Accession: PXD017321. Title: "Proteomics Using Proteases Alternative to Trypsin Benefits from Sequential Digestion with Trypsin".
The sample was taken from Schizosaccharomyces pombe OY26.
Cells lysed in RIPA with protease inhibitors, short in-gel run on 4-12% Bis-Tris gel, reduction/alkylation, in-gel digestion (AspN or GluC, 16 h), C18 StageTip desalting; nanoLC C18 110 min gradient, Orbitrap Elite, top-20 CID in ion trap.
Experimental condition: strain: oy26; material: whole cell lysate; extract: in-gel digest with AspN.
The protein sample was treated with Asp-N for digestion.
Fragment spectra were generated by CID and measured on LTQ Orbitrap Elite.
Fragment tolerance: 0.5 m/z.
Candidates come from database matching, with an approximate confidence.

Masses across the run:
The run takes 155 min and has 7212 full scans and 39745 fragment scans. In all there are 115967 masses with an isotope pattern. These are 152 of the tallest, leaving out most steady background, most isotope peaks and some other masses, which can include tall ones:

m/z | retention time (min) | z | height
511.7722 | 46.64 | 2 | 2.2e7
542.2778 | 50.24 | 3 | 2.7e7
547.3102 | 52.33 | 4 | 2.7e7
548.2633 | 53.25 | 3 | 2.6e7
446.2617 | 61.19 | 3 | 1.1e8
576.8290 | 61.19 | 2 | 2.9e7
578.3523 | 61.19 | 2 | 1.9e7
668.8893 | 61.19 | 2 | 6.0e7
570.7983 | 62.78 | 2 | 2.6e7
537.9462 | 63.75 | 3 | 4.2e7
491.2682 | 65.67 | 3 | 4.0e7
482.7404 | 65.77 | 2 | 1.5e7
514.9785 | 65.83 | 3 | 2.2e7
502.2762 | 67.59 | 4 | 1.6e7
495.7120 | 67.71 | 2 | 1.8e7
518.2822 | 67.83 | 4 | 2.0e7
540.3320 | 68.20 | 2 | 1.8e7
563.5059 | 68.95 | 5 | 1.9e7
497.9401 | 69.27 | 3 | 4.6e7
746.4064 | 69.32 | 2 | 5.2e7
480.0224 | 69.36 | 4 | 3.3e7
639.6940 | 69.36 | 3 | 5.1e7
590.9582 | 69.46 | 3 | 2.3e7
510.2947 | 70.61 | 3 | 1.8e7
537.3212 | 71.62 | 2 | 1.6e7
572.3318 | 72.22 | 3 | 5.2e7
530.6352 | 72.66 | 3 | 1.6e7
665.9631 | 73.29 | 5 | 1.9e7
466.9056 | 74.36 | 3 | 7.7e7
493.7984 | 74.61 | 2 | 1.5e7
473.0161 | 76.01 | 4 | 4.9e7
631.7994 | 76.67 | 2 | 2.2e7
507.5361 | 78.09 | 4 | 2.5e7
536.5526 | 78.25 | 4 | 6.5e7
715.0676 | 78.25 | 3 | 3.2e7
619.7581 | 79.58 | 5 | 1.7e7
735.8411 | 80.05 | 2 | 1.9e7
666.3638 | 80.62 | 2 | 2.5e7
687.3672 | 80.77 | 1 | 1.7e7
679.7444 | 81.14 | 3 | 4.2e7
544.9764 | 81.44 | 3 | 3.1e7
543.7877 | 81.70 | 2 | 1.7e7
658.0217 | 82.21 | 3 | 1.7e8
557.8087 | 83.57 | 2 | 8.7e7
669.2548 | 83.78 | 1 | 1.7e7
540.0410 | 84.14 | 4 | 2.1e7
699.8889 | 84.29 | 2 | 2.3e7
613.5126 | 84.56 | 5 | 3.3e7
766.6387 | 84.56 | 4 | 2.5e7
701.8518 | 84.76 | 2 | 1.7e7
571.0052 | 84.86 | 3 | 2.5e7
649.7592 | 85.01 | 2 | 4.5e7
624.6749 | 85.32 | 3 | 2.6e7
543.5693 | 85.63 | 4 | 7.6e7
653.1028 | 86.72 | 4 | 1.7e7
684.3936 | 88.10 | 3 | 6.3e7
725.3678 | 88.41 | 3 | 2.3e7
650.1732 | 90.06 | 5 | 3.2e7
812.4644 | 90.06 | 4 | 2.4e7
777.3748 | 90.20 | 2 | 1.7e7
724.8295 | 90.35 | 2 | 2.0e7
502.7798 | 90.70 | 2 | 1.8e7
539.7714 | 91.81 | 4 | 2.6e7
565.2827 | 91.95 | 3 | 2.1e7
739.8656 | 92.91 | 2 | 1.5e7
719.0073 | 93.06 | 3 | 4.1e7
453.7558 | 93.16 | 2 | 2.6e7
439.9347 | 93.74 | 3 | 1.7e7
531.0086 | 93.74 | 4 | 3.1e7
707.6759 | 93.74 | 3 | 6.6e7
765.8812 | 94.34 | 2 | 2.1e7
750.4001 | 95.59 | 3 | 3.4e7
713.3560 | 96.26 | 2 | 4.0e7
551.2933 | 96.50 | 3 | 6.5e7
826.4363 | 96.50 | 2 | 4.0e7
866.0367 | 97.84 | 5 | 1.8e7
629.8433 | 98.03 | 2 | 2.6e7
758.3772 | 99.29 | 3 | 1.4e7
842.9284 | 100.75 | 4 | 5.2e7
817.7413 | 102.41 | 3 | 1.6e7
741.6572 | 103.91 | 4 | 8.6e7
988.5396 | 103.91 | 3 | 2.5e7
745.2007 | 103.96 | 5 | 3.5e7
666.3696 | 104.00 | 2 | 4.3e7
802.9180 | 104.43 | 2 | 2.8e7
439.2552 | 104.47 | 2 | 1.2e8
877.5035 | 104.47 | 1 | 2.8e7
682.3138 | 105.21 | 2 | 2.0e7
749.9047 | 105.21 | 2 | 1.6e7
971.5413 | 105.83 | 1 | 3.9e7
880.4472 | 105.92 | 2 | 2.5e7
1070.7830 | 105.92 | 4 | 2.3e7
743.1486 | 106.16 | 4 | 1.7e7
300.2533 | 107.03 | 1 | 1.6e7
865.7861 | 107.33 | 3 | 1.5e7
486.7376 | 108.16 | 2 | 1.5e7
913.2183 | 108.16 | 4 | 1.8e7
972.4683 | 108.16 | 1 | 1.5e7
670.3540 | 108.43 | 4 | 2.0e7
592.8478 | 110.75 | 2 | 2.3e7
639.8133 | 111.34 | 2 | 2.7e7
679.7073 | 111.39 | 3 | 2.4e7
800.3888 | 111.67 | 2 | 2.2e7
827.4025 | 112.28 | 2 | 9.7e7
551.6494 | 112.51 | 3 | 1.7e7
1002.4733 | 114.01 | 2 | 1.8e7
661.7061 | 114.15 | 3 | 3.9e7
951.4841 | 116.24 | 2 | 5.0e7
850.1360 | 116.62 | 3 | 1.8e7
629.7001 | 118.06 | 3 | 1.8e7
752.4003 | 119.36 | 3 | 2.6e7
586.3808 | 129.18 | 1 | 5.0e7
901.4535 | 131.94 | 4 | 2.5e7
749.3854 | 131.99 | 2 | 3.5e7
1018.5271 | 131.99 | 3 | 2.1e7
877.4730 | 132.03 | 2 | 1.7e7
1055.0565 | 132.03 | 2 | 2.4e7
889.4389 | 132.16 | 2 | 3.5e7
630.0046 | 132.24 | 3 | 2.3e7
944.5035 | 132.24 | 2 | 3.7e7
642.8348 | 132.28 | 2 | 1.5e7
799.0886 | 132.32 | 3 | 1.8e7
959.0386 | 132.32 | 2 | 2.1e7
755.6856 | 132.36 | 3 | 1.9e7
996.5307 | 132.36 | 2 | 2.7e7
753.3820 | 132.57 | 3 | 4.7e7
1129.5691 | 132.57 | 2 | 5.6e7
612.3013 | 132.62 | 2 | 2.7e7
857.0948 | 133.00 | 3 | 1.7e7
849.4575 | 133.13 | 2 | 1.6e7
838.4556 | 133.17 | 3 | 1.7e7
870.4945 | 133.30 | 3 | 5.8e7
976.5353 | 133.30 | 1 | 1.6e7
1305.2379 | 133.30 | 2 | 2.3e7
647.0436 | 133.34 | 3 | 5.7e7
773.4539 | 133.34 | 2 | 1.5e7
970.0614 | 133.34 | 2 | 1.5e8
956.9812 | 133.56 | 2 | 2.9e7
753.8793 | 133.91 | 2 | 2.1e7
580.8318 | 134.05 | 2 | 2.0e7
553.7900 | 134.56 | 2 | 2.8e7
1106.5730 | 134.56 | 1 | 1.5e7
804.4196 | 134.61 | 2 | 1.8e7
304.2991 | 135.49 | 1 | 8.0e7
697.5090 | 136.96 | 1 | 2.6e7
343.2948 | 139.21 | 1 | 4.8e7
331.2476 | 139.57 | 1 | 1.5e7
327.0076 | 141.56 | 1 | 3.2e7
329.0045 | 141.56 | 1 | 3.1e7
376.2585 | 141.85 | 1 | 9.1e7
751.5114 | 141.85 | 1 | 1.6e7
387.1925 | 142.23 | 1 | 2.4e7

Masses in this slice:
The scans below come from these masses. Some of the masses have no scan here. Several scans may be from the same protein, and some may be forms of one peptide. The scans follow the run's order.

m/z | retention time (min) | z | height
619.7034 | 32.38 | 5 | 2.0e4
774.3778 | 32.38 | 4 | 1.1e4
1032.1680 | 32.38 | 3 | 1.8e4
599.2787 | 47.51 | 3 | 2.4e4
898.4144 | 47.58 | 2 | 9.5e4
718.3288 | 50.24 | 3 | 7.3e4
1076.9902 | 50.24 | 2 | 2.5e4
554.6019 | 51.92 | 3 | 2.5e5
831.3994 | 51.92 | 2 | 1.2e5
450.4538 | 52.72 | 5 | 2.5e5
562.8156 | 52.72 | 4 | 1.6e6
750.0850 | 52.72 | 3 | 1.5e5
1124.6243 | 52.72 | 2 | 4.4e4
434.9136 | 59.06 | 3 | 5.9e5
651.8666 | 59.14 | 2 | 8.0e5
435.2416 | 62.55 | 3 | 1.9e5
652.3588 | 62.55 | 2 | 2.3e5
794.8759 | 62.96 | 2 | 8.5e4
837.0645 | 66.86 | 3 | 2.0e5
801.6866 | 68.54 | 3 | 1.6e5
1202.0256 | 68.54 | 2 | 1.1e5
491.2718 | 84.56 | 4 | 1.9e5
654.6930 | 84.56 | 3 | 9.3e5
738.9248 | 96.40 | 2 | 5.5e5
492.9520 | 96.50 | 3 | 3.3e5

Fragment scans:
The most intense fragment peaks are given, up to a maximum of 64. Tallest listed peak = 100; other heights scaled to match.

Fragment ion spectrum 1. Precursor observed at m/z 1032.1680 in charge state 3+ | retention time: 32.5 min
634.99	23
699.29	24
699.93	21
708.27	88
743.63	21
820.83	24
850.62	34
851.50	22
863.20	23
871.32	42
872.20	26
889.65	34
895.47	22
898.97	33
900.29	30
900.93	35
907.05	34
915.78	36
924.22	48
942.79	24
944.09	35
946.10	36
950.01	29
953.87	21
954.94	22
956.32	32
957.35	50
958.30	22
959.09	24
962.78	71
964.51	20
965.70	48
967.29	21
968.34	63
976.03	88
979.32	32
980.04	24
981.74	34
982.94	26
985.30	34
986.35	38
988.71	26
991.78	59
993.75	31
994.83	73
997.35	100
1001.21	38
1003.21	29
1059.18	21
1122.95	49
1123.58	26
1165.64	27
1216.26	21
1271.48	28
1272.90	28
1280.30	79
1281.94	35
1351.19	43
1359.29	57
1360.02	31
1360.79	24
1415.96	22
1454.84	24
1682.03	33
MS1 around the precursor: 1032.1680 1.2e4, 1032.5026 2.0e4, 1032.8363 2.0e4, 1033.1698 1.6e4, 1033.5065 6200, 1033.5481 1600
Best candidate: DRKKSKNKNGEEPETSTSVENAESAKGSS, probability 90%
Ion assignments: b28^3 = 997.35 | b23^2 = 1280.30 | b27^3 = 968.34 | b25^2 = 1359.29 | b20^2 = 1122.95 | b17^2 = 965.70 | b15^2 = 871.32 | y9 = 850.62 | y10 = 979.32 | y12 = 1165.64 | b14^2 = 820.83 | y15 = 1454.84 | y9 iso1 = 851.50

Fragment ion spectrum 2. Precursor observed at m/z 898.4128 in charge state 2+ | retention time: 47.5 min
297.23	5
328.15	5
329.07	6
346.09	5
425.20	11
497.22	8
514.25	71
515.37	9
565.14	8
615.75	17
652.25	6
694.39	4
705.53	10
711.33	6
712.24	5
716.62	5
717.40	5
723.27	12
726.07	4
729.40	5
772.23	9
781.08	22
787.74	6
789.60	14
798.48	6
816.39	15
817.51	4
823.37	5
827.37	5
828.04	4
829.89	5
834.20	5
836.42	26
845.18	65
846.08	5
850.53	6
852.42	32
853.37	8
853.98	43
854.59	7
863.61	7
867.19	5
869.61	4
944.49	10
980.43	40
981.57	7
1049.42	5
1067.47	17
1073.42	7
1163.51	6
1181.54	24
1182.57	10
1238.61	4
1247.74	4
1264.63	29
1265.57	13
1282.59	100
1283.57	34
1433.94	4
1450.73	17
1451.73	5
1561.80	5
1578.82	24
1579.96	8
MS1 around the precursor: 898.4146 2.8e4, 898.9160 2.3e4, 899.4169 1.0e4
Best candidate: DAAVHASAEQSNTPAQQA, probability 99%
Ion assignments: b13 = 1282.59 | y5 = 514.25 | b17^2 = 853.98 | b10 = 980.43 | b13 iso1 = 1283.57 | b9 = 852.42 | b13-H2O = 1264.63 | b12 = 1181.54 | b16 = 1578.82 | b16-H2O^2 = 781.08 | b11 = 1067.47 | b15 = 1450.73 | y8 = 816.39 | b8 = 723.27 | b12 iso1 = 1182.57 | y9 = 944.49 | y5 iso1 = 515.37 | b9 iso1 = 853.37 | b16 iso1 = 1579.96 | y5-NH3 = 497.22 | b10 iso1 = 981.57 | y10 = 1073.42 | y8-H2O = 798.48 | b7 = 652.25 | b12-H2O = 1163.51 | b16-NH3 = 1561.80 | y3 = 346.09 | b15 iso1 = 1451.73 | b11-H2O = 1049.42 | y3-H2O = 328.15 | y7 = 729.40 | y8 iso1 = 817.51

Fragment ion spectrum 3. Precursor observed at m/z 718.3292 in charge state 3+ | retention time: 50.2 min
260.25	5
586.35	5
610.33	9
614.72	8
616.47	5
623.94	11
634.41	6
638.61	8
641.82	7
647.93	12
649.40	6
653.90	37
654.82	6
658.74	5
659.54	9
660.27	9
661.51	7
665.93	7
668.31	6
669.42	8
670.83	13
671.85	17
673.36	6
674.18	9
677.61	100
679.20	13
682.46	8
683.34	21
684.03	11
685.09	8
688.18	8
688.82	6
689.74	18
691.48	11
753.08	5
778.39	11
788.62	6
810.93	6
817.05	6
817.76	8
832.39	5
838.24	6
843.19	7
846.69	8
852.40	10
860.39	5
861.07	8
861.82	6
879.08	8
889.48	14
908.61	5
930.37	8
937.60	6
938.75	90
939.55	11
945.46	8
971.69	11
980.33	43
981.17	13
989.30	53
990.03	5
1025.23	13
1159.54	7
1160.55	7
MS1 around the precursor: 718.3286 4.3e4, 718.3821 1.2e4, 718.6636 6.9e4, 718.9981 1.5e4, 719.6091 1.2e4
Best candidate: DSTEPKASEVDSEEKSGVTAS, probability 99%
Ion assignments: b18^2 = 938.75 | b19^2 = 989.30 | b19-H2O^2 or b19-NH3^2 = 980.33 | b20^3 = 683.34 | b13-H2O^2 = 679.20 | b12^2 = 623.94 | y8 = 778.39 | y13^2 = 669.42 | b9 = 945.46 | b11 = 1159.54 | y7 = 649.40 | b15^2 = 817.05 | b16^2 = 860.39 | b14^2 = 753.08

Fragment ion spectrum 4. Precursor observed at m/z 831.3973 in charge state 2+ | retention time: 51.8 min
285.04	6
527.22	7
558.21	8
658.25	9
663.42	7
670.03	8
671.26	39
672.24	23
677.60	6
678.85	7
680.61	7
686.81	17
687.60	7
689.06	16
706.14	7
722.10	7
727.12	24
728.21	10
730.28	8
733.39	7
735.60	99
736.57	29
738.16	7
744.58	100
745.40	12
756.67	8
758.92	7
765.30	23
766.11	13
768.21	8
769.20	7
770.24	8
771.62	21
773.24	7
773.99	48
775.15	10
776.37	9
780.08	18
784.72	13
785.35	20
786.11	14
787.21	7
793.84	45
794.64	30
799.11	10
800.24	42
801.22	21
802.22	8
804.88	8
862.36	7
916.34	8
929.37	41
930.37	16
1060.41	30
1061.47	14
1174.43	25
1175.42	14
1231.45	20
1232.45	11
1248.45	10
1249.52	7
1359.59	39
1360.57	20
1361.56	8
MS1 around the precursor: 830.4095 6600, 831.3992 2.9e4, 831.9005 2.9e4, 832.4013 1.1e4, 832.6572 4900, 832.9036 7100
Best candidate: DQSRAIEEMNGKQVG, probability 99%
Ion assignments: b13^2 = 744.58 | y14^2 = 773.99 | b14^2 = 793.84 | b7 = 800.24 | b8 = 929.37 | b12 = 1359.59 | b6 = 671.26 | b9 = 1060.41 | b10 = 1174.43 | b7 iso1 = 801.22 | b12 iso1 = 1360.57 | b11 = 1231.45 | b8 iso1 = 930.37 | b9 iso1 = 1061.47 | b11 iso1 = 1232.45 | b5 = 558.21 | y7 = 733.39 | y8 = 862.36 | y3-H2O = 285.04

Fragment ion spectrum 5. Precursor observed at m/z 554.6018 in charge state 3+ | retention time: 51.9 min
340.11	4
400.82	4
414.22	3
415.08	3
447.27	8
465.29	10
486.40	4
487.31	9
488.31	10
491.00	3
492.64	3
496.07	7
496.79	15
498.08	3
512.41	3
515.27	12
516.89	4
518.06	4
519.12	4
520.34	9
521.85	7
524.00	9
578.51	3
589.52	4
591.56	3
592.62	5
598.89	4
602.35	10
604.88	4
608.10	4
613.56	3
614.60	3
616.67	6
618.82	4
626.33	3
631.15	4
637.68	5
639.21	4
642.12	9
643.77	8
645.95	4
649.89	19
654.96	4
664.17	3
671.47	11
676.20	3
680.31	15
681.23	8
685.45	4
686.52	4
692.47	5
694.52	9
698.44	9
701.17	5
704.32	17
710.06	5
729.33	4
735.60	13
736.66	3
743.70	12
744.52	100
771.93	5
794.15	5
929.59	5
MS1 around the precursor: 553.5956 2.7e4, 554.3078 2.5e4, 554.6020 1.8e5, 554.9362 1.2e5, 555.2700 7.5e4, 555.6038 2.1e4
The same neutral mass as scan 4, in a different charge state and at about the same time. Recurring here: scan 4's b6, b8 and b13^2.
Best candidate: DQSRAIEEMNGKQVG, probability 99%
Ion assignments: b13^2 = 744.52 | b12^2 = 680.31 | b13-H2O^2 = 735.60 | b6 = 671.47 | y6 = 602.35 | b8^2 = 465.29 | y5 = 488.31 | b4 = 487.31 | b8 = 929.59

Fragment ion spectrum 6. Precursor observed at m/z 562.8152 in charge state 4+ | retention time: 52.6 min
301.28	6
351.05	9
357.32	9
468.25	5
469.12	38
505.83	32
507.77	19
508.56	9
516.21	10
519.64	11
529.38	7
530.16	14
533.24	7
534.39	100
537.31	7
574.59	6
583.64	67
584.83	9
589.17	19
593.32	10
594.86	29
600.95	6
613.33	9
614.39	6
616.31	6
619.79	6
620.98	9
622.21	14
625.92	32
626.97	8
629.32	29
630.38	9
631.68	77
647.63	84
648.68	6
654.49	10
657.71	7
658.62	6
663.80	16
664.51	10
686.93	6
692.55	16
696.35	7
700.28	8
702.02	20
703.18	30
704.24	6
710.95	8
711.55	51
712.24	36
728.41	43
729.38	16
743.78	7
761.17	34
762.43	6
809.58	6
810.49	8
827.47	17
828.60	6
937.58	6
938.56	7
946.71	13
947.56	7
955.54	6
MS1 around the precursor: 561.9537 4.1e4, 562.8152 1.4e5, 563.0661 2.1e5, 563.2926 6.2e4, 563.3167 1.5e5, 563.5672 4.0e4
Best candidate: DDREIVVQKARPVQEQPIK, probability 99%
Ion assignments: y11^2 = 647.63 | b16^3 = 631.68 | y10^2 = 583.64 | y12^2 = 711.55 | b6 = 728.41 | y13^2 = 761.17 | b5 = 629.32 | y13^3 = 507.77 | b7 = 827.47 | b6 iso1 = 729.38 | b16^2 = 946.71 | b4 = 516.21 | y3 = 357.32 | b5 iso1 = 630.38 | b7 iso1 = 828.60 | b8 = 955.54

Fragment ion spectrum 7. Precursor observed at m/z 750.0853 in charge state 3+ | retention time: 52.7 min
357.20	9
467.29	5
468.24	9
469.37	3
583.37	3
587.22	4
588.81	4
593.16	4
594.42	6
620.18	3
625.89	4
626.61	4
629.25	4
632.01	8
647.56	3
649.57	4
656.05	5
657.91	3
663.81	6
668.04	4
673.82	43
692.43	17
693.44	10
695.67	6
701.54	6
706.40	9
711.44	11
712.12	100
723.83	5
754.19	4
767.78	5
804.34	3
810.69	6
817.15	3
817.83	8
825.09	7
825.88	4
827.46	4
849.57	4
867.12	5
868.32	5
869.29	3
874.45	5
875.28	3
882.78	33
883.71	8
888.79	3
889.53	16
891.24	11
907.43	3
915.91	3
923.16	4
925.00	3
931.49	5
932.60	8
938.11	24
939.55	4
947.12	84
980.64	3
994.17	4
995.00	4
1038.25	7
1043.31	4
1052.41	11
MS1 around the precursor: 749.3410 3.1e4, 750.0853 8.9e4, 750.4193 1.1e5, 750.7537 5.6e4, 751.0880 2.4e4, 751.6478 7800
Same neutral mass as scan 6, at another charge and at about the same time. The peaks in common include scan 6's b5, b7, y3 and y12^2.
Best candidate: DDREIVVQKARPVQEQPIK, probability 99%
Ion assignments: y17^3 = 673.82 | b15^2 = 882.78 | y12^2 = 711.44 | y3 = 357.20 | y4-NH3 = 468.24 | b14^2 = 817.83 | y15^2 = 867.12 | b5 = 629.25 | b7 = 827.46 | y4-NH3 iso1 = 469.37

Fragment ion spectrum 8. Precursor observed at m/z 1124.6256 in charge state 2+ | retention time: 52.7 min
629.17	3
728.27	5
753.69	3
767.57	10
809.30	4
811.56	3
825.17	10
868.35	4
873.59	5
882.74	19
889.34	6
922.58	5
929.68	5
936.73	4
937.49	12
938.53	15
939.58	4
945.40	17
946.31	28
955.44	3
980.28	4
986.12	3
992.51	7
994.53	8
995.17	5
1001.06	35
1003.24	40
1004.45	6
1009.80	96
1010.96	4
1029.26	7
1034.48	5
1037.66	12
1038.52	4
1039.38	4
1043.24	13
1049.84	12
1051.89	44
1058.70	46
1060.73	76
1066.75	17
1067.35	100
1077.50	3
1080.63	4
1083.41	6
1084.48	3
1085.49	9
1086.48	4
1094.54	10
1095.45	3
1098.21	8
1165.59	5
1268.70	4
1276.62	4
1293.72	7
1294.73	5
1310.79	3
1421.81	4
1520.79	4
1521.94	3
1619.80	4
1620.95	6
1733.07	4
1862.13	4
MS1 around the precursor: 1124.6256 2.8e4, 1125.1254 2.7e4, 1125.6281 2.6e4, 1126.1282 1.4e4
The same neutral mass as scan 6, at another charge and at about the same time. The peaks in common include that scan's b5, b6 and b8.
Best candidate: DDREIVVQKARPVQEQPIK, probability 99%
Ion assignments: y18^2 = 1067.35 | y17^2 = 1009.80 | b18^2 = 1051.89 | b15^2 = 882.74 | y8 = 938.53 | b8-H2O = 937.49 | y9 = 1094.54 | b9 = 1083.41 | b6 = 728.27 | y10 = 1165.59 | y16 = 1862.13 | y8 iso1 = 939.58 | y14 = 1619.80 | b7-H2O = 809.30 | y11-NH3 = 1276.62 | y15 = 1733.07 | y13 = 1520.79 | y12 = 1421.81 | b9 iso1 = 1084.48 | b11 = 1310.79 | y9-NH3 = 1077.50 | b8 = 955.44 | b5 = 629.17 | y9 iso1 = 1095.45 | y13 iso1 = 1521.94

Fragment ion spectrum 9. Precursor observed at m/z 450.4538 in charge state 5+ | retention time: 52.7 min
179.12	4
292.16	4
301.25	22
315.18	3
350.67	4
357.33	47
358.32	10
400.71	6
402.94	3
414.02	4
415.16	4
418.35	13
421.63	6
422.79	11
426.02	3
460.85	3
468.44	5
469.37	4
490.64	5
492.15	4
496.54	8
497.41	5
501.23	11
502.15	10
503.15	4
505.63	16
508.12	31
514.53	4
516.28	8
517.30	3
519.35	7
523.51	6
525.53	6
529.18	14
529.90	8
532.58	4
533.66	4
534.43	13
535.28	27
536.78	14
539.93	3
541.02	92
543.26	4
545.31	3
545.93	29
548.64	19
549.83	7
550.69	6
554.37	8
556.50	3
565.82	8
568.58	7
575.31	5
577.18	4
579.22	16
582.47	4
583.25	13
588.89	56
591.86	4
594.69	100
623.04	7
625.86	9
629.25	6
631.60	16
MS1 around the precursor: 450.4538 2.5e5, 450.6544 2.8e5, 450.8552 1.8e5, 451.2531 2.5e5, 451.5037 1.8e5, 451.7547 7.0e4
Same neutral mass as scan 6, in a different charge state and at about the same time. Shared peaks include scan 6's b4, b5, b16^3, y3, y10^2 and y13^3.
Best candidate: DDREIVVQKARPVQEQPIK, probability 99%
Ion assignments: y14^3 = 541.02 | b15^3 = 588.89 | y3 = 357.33 | y13^3 = 508.12 | b14^3 = 545.93 | b16^3 = 631.60 | y10^2 = 583.25 | y3 iso1 = 358.32 | b4 = 516.28 | b5 = 629.25 | b4 iso1 = 517.30

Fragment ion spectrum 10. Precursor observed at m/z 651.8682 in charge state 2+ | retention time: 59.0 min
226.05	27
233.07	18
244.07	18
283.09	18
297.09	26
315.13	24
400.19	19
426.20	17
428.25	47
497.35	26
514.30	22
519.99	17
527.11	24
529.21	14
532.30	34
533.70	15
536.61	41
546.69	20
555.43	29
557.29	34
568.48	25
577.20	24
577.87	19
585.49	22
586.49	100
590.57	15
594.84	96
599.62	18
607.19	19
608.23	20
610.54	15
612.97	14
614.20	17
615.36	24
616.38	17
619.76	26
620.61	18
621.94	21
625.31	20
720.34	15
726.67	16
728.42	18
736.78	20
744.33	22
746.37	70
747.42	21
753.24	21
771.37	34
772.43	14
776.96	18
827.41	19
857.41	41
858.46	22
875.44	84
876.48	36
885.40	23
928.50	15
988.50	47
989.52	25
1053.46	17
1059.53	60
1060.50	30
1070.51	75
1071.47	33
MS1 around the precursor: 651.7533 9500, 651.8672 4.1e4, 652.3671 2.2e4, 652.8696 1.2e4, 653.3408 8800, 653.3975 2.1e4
Best candidate: DKAIETLNGKTL, probability 99%
Ion assignments: b11^2 = 586.49 | y11^2 = 594.84 | y8 = 875.44 | b10 = 1070.51 | y7 = 746.37 | y10 = 1059.53 | b4 = 428.25 | y9 = 988.50 | y8 iso1 = 876.48 | b5 = 557.29 | y5 = 532.30 | b7 = 771.37 | b10 iso1 = 1071.47 | y10 iso1 = 1060.50 | b2-H2O = 226.05 | b3-H2O = 297.09 | y9 iso1 = 989.52 | b3 = 315.13 | b8 = 885.40 | y5-H2O = 514.30 | y7 iso1 = 747.42 | a4 or y4-H2O = 400.19 | b2 = 244.07 | y2 = 233.07 | y7-H2O = 728.42 | b10-NH3 = 1053.46 | a5 = 529.21 | b7 iso1 = 772.43

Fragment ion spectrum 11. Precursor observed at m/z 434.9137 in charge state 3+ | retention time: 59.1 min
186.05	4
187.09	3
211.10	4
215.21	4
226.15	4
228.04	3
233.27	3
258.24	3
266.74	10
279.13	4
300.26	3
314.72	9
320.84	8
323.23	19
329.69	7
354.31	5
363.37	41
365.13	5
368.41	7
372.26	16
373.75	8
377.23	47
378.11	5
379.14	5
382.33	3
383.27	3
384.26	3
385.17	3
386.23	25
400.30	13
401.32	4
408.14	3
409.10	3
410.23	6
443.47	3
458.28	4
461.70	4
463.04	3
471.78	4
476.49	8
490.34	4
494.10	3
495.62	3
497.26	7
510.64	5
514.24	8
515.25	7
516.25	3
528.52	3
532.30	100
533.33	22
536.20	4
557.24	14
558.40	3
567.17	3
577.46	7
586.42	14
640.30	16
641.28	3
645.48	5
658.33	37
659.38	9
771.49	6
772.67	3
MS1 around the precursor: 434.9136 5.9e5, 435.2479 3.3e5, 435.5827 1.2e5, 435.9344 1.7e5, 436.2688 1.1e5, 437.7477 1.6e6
The same neutral mass as scan 10, at another charge and at about the same time. The peaks in common include scan 10's b5, b7, b11^2 and y5.
Best candidate: DKAIETLNGKTL, probability 99%
Ion assignments: y5 = 532.30 | b7-H2O^2 = 377.23 | b6 = 658.33 | b7^2 = 386.23 | y5 iso1 = 533.33 | y6^2 = 323.23 | b6-H2O = 640.30 | b11^2 = 586.42 | b5 = 557.24 | y4-H2O or a4 = 400.30 | y5^2 = 266.74 | b6 iso1 = 659.38 | y7^2 = 373.75 | y5-H2O = 514.24 | b6-H2O^2 = 320.84 | b6^2 = 329.69 | b7 = 771.49 | b4-H2O = 410.23 | b9^2 = 471.78 | b2-H2O = 226.15 | b5 iso1 = 558.40 | b7 iso1 = 772.67

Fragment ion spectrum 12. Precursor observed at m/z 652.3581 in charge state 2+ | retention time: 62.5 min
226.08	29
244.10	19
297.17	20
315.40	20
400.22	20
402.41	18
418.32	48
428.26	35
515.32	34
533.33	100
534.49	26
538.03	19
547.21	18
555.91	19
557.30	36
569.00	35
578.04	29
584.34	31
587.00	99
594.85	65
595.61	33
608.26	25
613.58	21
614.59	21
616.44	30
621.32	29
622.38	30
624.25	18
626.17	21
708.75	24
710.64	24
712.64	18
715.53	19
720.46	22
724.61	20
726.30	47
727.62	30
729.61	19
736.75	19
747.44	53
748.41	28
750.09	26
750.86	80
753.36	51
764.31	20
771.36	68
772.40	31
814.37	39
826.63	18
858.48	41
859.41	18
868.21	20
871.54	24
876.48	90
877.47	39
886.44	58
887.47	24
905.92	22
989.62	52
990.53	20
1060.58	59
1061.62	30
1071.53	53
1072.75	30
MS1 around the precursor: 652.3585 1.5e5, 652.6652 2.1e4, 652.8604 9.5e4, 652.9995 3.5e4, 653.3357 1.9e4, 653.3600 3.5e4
Compared with scan 10, this peptide measures about 0.98 Da heavier. Recurring here: that scan's b2, b4, b5, b7 and y11^2.
Best candidate: DKAIETLN[Deamidated]GKTL, probability 99%
Ion assignments: y5 = 533.33 | b11^2 = 587.00 | y8 = 876.48 | b7 = 771.36 | y11^2 = 594.85 | y10 = 1060.58 | b8 = 886.44 | b10 = 1071.53 | y7 = 747.44 | y9 = 989.62 | y4 = 418.32 | y8 iso1 = 877.47 | b5 = 557.30 | b4 = 428.26 | b7 iso1 = 772.40 | y10 iso1 = 1061.62 | b2-H2O = 226.08 | y7 iso1 = 748.41 | y5 iso1 = 534.49 | b8 iso1 = 887.47 | b3-H2O = 297.17 | y9 iso1 = 990.53 | a4 or y4-H2O = 400.22 | b2 = 244.10

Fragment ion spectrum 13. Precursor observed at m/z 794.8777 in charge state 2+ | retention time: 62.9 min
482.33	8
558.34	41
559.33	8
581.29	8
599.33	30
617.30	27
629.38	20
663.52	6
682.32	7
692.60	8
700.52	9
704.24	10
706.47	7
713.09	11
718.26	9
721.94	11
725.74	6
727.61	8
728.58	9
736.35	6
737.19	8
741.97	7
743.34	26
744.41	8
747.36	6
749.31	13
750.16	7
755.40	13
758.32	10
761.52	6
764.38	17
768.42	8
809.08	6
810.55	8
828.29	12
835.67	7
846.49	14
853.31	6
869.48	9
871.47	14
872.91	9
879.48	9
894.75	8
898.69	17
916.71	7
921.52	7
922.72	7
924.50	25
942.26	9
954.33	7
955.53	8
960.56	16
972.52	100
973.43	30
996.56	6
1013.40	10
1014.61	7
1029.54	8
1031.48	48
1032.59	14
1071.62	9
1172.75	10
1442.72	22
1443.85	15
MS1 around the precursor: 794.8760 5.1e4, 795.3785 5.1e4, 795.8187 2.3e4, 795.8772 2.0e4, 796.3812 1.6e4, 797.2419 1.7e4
Best candidate: SAEETVTQNAPNTVQ, probability 99%
Ion assignments: y9 = 972.52 | b10 = 1031.48 | y5 = 558.34 | y9 iso1 = 973.43 | b6-H2O = 599.33 | b6 = 617.30 | y7 = 743.34 | b14 = 1442.72 | y6 = 629.38 | b9 = 960.56 | b14 iso1 = 1443.85 | b8 = 846.49 | y8 = 871.47 | b10 iso1 = 1032.59 | b10-H2O = 1013.40 | y11 = 1172.75 | b7 = 718.26 | y10 = 1071.62 | y9-NH3 = 955.53 | y5 iso1 = 559.33 | y7 iso1 = 744.41

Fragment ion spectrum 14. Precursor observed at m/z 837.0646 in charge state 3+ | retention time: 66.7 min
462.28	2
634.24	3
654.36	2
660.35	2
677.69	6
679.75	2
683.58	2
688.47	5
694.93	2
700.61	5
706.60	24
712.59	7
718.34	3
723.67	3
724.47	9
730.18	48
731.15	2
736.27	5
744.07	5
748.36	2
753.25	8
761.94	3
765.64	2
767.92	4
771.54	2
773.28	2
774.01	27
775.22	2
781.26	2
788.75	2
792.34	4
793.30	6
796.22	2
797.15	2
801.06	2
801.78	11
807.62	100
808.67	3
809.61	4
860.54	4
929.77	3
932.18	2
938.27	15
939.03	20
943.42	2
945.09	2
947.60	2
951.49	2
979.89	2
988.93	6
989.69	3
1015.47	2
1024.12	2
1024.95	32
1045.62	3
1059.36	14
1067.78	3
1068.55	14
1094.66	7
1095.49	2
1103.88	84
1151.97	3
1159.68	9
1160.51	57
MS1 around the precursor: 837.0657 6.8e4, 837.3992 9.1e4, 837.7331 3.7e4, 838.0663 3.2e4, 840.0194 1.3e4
Relative to scan 3, this peptide measures about 356.21 Da heavier. The peaks in common include scan 3's b11, b18^2 and b19^2.
Best candidate: DSTEPKASEVDSEEKSGVTASAITA, probability 90%
Ion assignments: b24^3 = 807.62 | y22^2 or b22^2 = 1103.88 | b23^2 = 1160.51 | y22-H2O^3 or b22-H2O^3 = 730.18 | b20^2 = 1024.95 | b23^3 or y16-H2O^2 = 774.01 | b18^2 = 938.27 | b21-H2O^2 or b21-NH3^2 = 1059.36 | b24-H2O^3 or b24-NH3^3 = 801.78 | b11 = 1159.68 | y15-H2O^2 = 724.47 | b19^2 = 988.93 | b13^2 = 688.47 | y7 = 634.24 | y5 = 462.28

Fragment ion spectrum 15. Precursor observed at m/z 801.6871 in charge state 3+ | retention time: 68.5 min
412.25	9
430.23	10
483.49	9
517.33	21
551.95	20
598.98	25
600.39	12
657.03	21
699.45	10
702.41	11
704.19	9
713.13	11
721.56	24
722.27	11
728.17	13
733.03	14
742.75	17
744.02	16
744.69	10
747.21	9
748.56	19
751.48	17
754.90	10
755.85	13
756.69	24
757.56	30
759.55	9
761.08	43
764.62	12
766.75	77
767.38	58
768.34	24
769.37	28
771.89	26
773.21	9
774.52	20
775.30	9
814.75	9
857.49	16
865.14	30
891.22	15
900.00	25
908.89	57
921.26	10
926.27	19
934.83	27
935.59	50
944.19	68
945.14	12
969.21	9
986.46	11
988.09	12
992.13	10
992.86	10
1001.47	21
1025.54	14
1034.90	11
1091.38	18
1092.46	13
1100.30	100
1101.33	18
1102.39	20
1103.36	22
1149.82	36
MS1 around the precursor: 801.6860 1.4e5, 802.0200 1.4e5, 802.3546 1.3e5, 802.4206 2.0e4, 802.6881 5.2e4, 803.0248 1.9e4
Best candidate: DENEKNENEPIEASESAPTNVS, probability 99%
Ion assignments: b20^2 = 1100.30 | b17^2 = 944.19 | b21^2 = 1149.82 | b15^2 = 865.14 | b12^2 = 721.56 | b11^2 = 657.03 | y5 = 517.33 | b9 = 1102.39 | b9^2 = 551.95 | y9 = 891.22 | b10^2 = 600.39 | b7^2 = 430.23

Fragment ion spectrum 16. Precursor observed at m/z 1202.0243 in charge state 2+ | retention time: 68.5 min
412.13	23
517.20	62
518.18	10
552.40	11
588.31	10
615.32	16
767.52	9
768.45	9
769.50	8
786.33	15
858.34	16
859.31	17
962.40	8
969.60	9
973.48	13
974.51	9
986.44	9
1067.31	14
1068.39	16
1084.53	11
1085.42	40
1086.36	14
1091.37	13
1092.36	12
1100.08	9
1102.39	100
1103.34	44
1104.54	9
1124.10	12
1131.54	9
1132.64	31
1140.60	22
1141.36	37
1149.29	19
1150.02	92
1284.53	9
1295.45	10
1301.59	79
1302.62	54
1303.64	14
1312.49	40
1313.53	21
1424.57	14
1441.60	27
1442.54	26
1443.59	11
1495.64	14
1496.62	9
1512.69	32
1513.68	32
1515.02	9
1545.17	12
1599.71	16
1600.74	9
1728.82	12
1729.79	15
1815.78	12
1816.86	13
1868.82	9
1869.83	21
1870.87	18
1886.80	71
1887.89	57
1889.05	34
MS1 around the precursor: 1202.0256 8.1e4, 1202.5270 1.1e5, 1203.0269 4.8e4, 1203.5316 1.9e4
The same neutral mass as scan 15, at another charge and at about the same time. Recurring here: that scan's b9, b20^2 and y5.
Best candidate: DENEKNENEPIEASESAPTNVS, probability 99%
Ion assignments: b9 = 1102.39 | y13 = 1301.59 | b17 = 1886.80 | y5 = 517.20 | b17 iso1 = 1887.89 | y13 iso1 = 1302.62 | b9 iso1 = 1103.34 | b9-NH3 = 1085.42 | b11 = 1312.49 | b13 = 1512.69 | b13 iso1 = 1513.68 | b12 = 1441.60 | b12 iso1 = 1442.54 | b11 iso1 = 1313.53 | b17-NH3 = 1869.83 | b17-NH3 iso1 = 1870.87 | b7 = 859.31 | b14 = 1599.71 | y8-H2O = 786.33 | b15 iso1 = 1729.79 | b12-NH3 = 1424.57 | b13-NH3 = 1495.64 | b9-NH3 iso1 = 1086.36 | b16 iso1 = 1816.86 | b8 = 973.48 | y11 = 1091.37 | b15 = 1728.82 | b16 = 1815.78 | b9-H2O = 1084.53 | y5 iso1 = 518.18 | b11-NH3 = 1295.45 | y6 = 588.31 | b14 iso1 = 1600.74 | b17-H2O = 1868.82 | y13-NH3 or a11 = 1284.53 | b20^2 = 1100.08 | b13-NH3 iso1 = 1496.62 | b8 iso1 = 974.51 | y10 = 962.40

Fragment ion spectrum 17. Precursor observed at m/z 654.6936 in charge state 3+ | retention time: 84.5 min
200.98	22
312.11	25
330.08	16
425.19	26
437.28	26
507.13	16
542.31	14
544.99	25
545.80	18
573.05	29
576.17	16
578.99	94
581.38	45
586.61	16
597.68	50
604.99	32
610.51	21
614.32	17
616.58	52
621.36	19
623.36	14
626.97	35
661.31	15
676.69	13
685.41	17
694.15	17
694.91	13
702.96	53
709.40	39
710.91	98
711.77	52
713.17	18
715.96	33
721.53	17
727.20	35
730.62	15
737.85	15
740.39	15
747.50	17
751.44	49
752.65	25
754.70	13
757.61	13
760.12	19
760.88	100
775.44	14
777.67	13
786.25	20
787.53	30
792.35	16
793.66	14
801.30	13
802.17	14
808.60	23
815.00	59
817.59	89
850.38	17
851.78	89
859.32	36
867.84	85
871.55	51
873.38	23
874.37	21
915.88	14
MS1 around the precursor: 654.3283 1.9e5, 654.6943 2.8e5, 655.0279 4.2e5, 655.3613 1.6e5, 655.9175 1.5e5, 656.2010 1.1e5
Best candidate: DLTLVVKSAVFREDKQN, probability 99%
Ion assignments: y13^2 = 760.88 | y12^2 = 710.91 | b15^2 = 851.78 | y15^2 = 867.84 | y16^3 = 616.58 | y10^2 = 597.68 | b7-H2O or y13-H2O^2 = 751.44 | b14^2 = 787.53 | b4-H2O = 425.19 | b3-H2O = 312.11 | b3 = 330.08 | y11^2 = 661.31 | b6-H2O = 623.36 | b5 = 542.31

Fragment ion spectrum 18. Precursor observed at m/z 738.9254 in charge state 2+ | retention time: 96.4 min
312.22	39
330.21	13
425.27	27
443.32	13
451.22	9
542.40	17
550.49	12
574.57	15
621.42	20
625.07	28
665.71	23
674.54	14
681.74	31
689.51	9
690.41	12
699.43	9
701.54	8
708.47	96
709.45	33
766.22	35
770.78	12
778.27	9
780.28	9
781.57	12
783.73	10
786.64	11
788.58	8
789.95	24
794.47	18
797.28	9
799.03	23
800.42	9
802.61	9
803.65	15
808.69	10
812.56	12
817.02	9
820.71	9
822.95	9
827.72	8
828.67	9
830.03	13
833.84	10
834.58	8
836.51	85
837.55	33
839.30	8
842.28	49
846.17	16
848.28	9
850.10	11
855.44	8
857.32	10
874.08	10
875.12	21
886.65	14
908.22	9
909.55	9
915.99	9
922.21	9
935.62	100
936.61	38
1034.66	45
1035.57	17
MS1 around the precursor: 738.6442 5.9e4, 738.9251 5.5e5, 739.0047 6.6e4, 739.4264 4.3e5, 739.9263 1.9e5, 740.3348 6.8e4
Against scan 17, this peptide measures about 485.22 Da lighter. The peaks in common include that scan's b3 and b5. Moved by the same mass, divided by the ion's charge: that scan's y15^2 to 625.07 (y11^2 here).
Best candidate: DLTLVVKSAVFRE, probability 99%
Ion assignments: y8 = 935.62 | y6 = 708.47 | y7 = 836.51 | y9 = 1034.66 | b3-H2O = 312.22 | y8 iso1 = 936.61 | y7 iso1 = 837.55 | y6 iso1 = 709.45 | y12^2 = 681.74 | y11^2 = 625.07 | b4-H2O = 425.27 | y5 = 621.42 | b5 = 542.40 | y9 iso1 = 1035.57 | y10^2 = 574.57 | b3 = 330.21 | b4 = 443.32 | y4 = 550.49 | y6-H2O = 690.41 | y3 = 451.22

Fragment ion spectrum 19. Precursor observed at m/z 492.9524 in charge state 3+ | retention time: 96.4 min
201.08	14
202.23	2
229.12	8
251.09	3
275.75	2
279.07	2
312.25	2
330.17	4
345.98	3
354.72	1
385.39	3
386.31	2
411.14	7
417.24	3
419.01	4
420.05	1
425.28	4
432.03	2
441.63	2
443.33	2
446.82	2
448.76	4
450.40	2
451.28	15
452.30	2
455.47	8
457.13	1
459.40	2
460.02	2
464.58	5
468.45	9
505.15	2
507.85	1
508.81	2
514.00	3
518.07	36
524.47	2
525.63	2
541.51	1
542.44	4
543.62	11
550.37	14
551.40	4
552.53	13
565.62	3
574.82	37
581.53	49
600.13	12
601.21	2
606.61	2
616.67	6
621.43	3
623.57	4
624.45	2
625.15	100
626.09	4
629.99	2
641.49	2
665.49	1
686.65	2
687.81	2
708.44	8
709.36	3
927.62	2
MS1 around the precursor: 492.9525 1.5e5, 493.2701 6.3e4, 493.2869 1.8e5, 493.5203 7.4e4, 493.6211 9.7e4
Same neutral mass as scan 18, at another charge and at about the same time. The peaks in common include scan 18's b3, b5, y3, y4, y5, y6, y10^2 and y11^2.
Best candidate: DLTLVVKSAVFRE, probability 99%
Ion assignments: y11^2 = 625.15 | y10^2 = 574.82 | y9^2 = 518.07 | y3 = 451.28 | a2 = 201.08 | y4 = 550.37 | y8^2 = 468.45 | b2 = 229.12 | y6 = 708.44 | b9-H2O^2 = 455.47 | b5 = 542.44 | y7^2 = 419.01 | y4 iso1 = 551.40 | b3 = 330.17 | b4-H2O = 425.28 | b10^2 = 514.00 | b7^2 = 385.39 | y5 = 621.43 | y6 iso1 = 709.36 | y3 iso1 = 452.30 | y8-H2O^2 = 459.40 | b9 = 927.62

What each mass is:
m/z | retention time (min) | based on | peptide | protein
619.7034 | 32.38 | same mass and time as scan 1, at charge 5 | DRKKSKNKNGEEPETSTSVENAESAKGSS | tcg1
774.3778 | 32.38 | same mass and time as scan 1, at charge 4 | DRKKSKNKNGEEPETSTSVENAESAKGSS | tcg1
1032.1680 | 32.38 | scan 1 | DRKKSKNKNGEEPETSTSVENAESAKGSS | tcg1
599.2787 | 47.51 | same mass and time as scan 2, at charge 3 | DAAVHASAEQSNTPAQQA | tcg1
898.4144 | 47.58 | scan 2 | DAAVHASAEQSNTPAQQA | tcg1
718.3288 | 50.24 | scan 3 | DSTEPKASEVDSEEKSGVTAS | tcg1
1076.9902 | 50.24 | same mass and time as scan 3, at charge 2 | DSTEPKASEVDSEEKSGVTAS | tcg1
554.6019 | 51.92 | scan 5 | DQSRAIEEMNGKQVG | tcg1
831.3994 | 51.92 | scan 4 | DQSRAIEEMNGKQVG | tcg1
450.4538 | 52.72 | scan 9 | DDREIVVQKARPVQEQPIK | tcg1
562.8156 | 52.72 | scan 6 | DDREIVVQKARPVQEQPIK | tcg1
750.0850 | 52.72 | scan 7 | DDREIVVQKARPVQEQPIK | tcg1
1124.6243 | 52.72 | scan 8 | DDREIVVQKARPVQEQPIK | tcg1
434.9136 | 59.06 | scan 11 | DKAIETLNGKTL | tcg1
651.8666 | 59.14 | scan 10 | DKAIETLNGKTL | tcg1
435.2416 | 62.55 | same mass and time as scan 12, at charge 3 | DKAIETLN[Deamidated]GKTL | tcg1
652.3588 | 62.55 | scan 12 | DKAIETLN[Deamidated]GKTL | tcg1
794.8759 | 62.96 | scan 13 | SAEETVTQNAPNTVQ | tcg1
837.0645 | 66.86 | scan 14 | DSTEPKASEVDSEEKSGVTASAITA | tcg1
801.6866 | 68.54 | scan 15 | DENEKNENEPIEASESAPTNVS | tcg1
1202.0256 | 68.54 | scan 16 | DENEKNENEPIEASESAPTNVS | tcg1
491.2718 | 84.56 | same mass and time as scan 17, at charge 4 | DLTLVVKSAVFREDKQN | tcg1
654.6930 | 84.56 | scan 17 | DLTLVVKSAVFREDKQN | tcg1
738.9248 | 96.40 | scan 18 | DLTLVVKSAVFRE | tcg1
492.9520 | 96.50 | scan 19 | DLTLVVKSAVFRE | tcg1

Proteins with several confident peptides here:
- Scans 1, 2, 3, 4, 5, 6, 7, 8, 9, 10, 11, 12, 13, 14, 15, 16, 17, 18 and 19: 11 peptides of Single-stranded TG1-3 DNA-binding protein (tcg1, Q9HEQ9). These scans cover residues 3-17, 25-42, 104-163 and 271-349 of its 349 residues.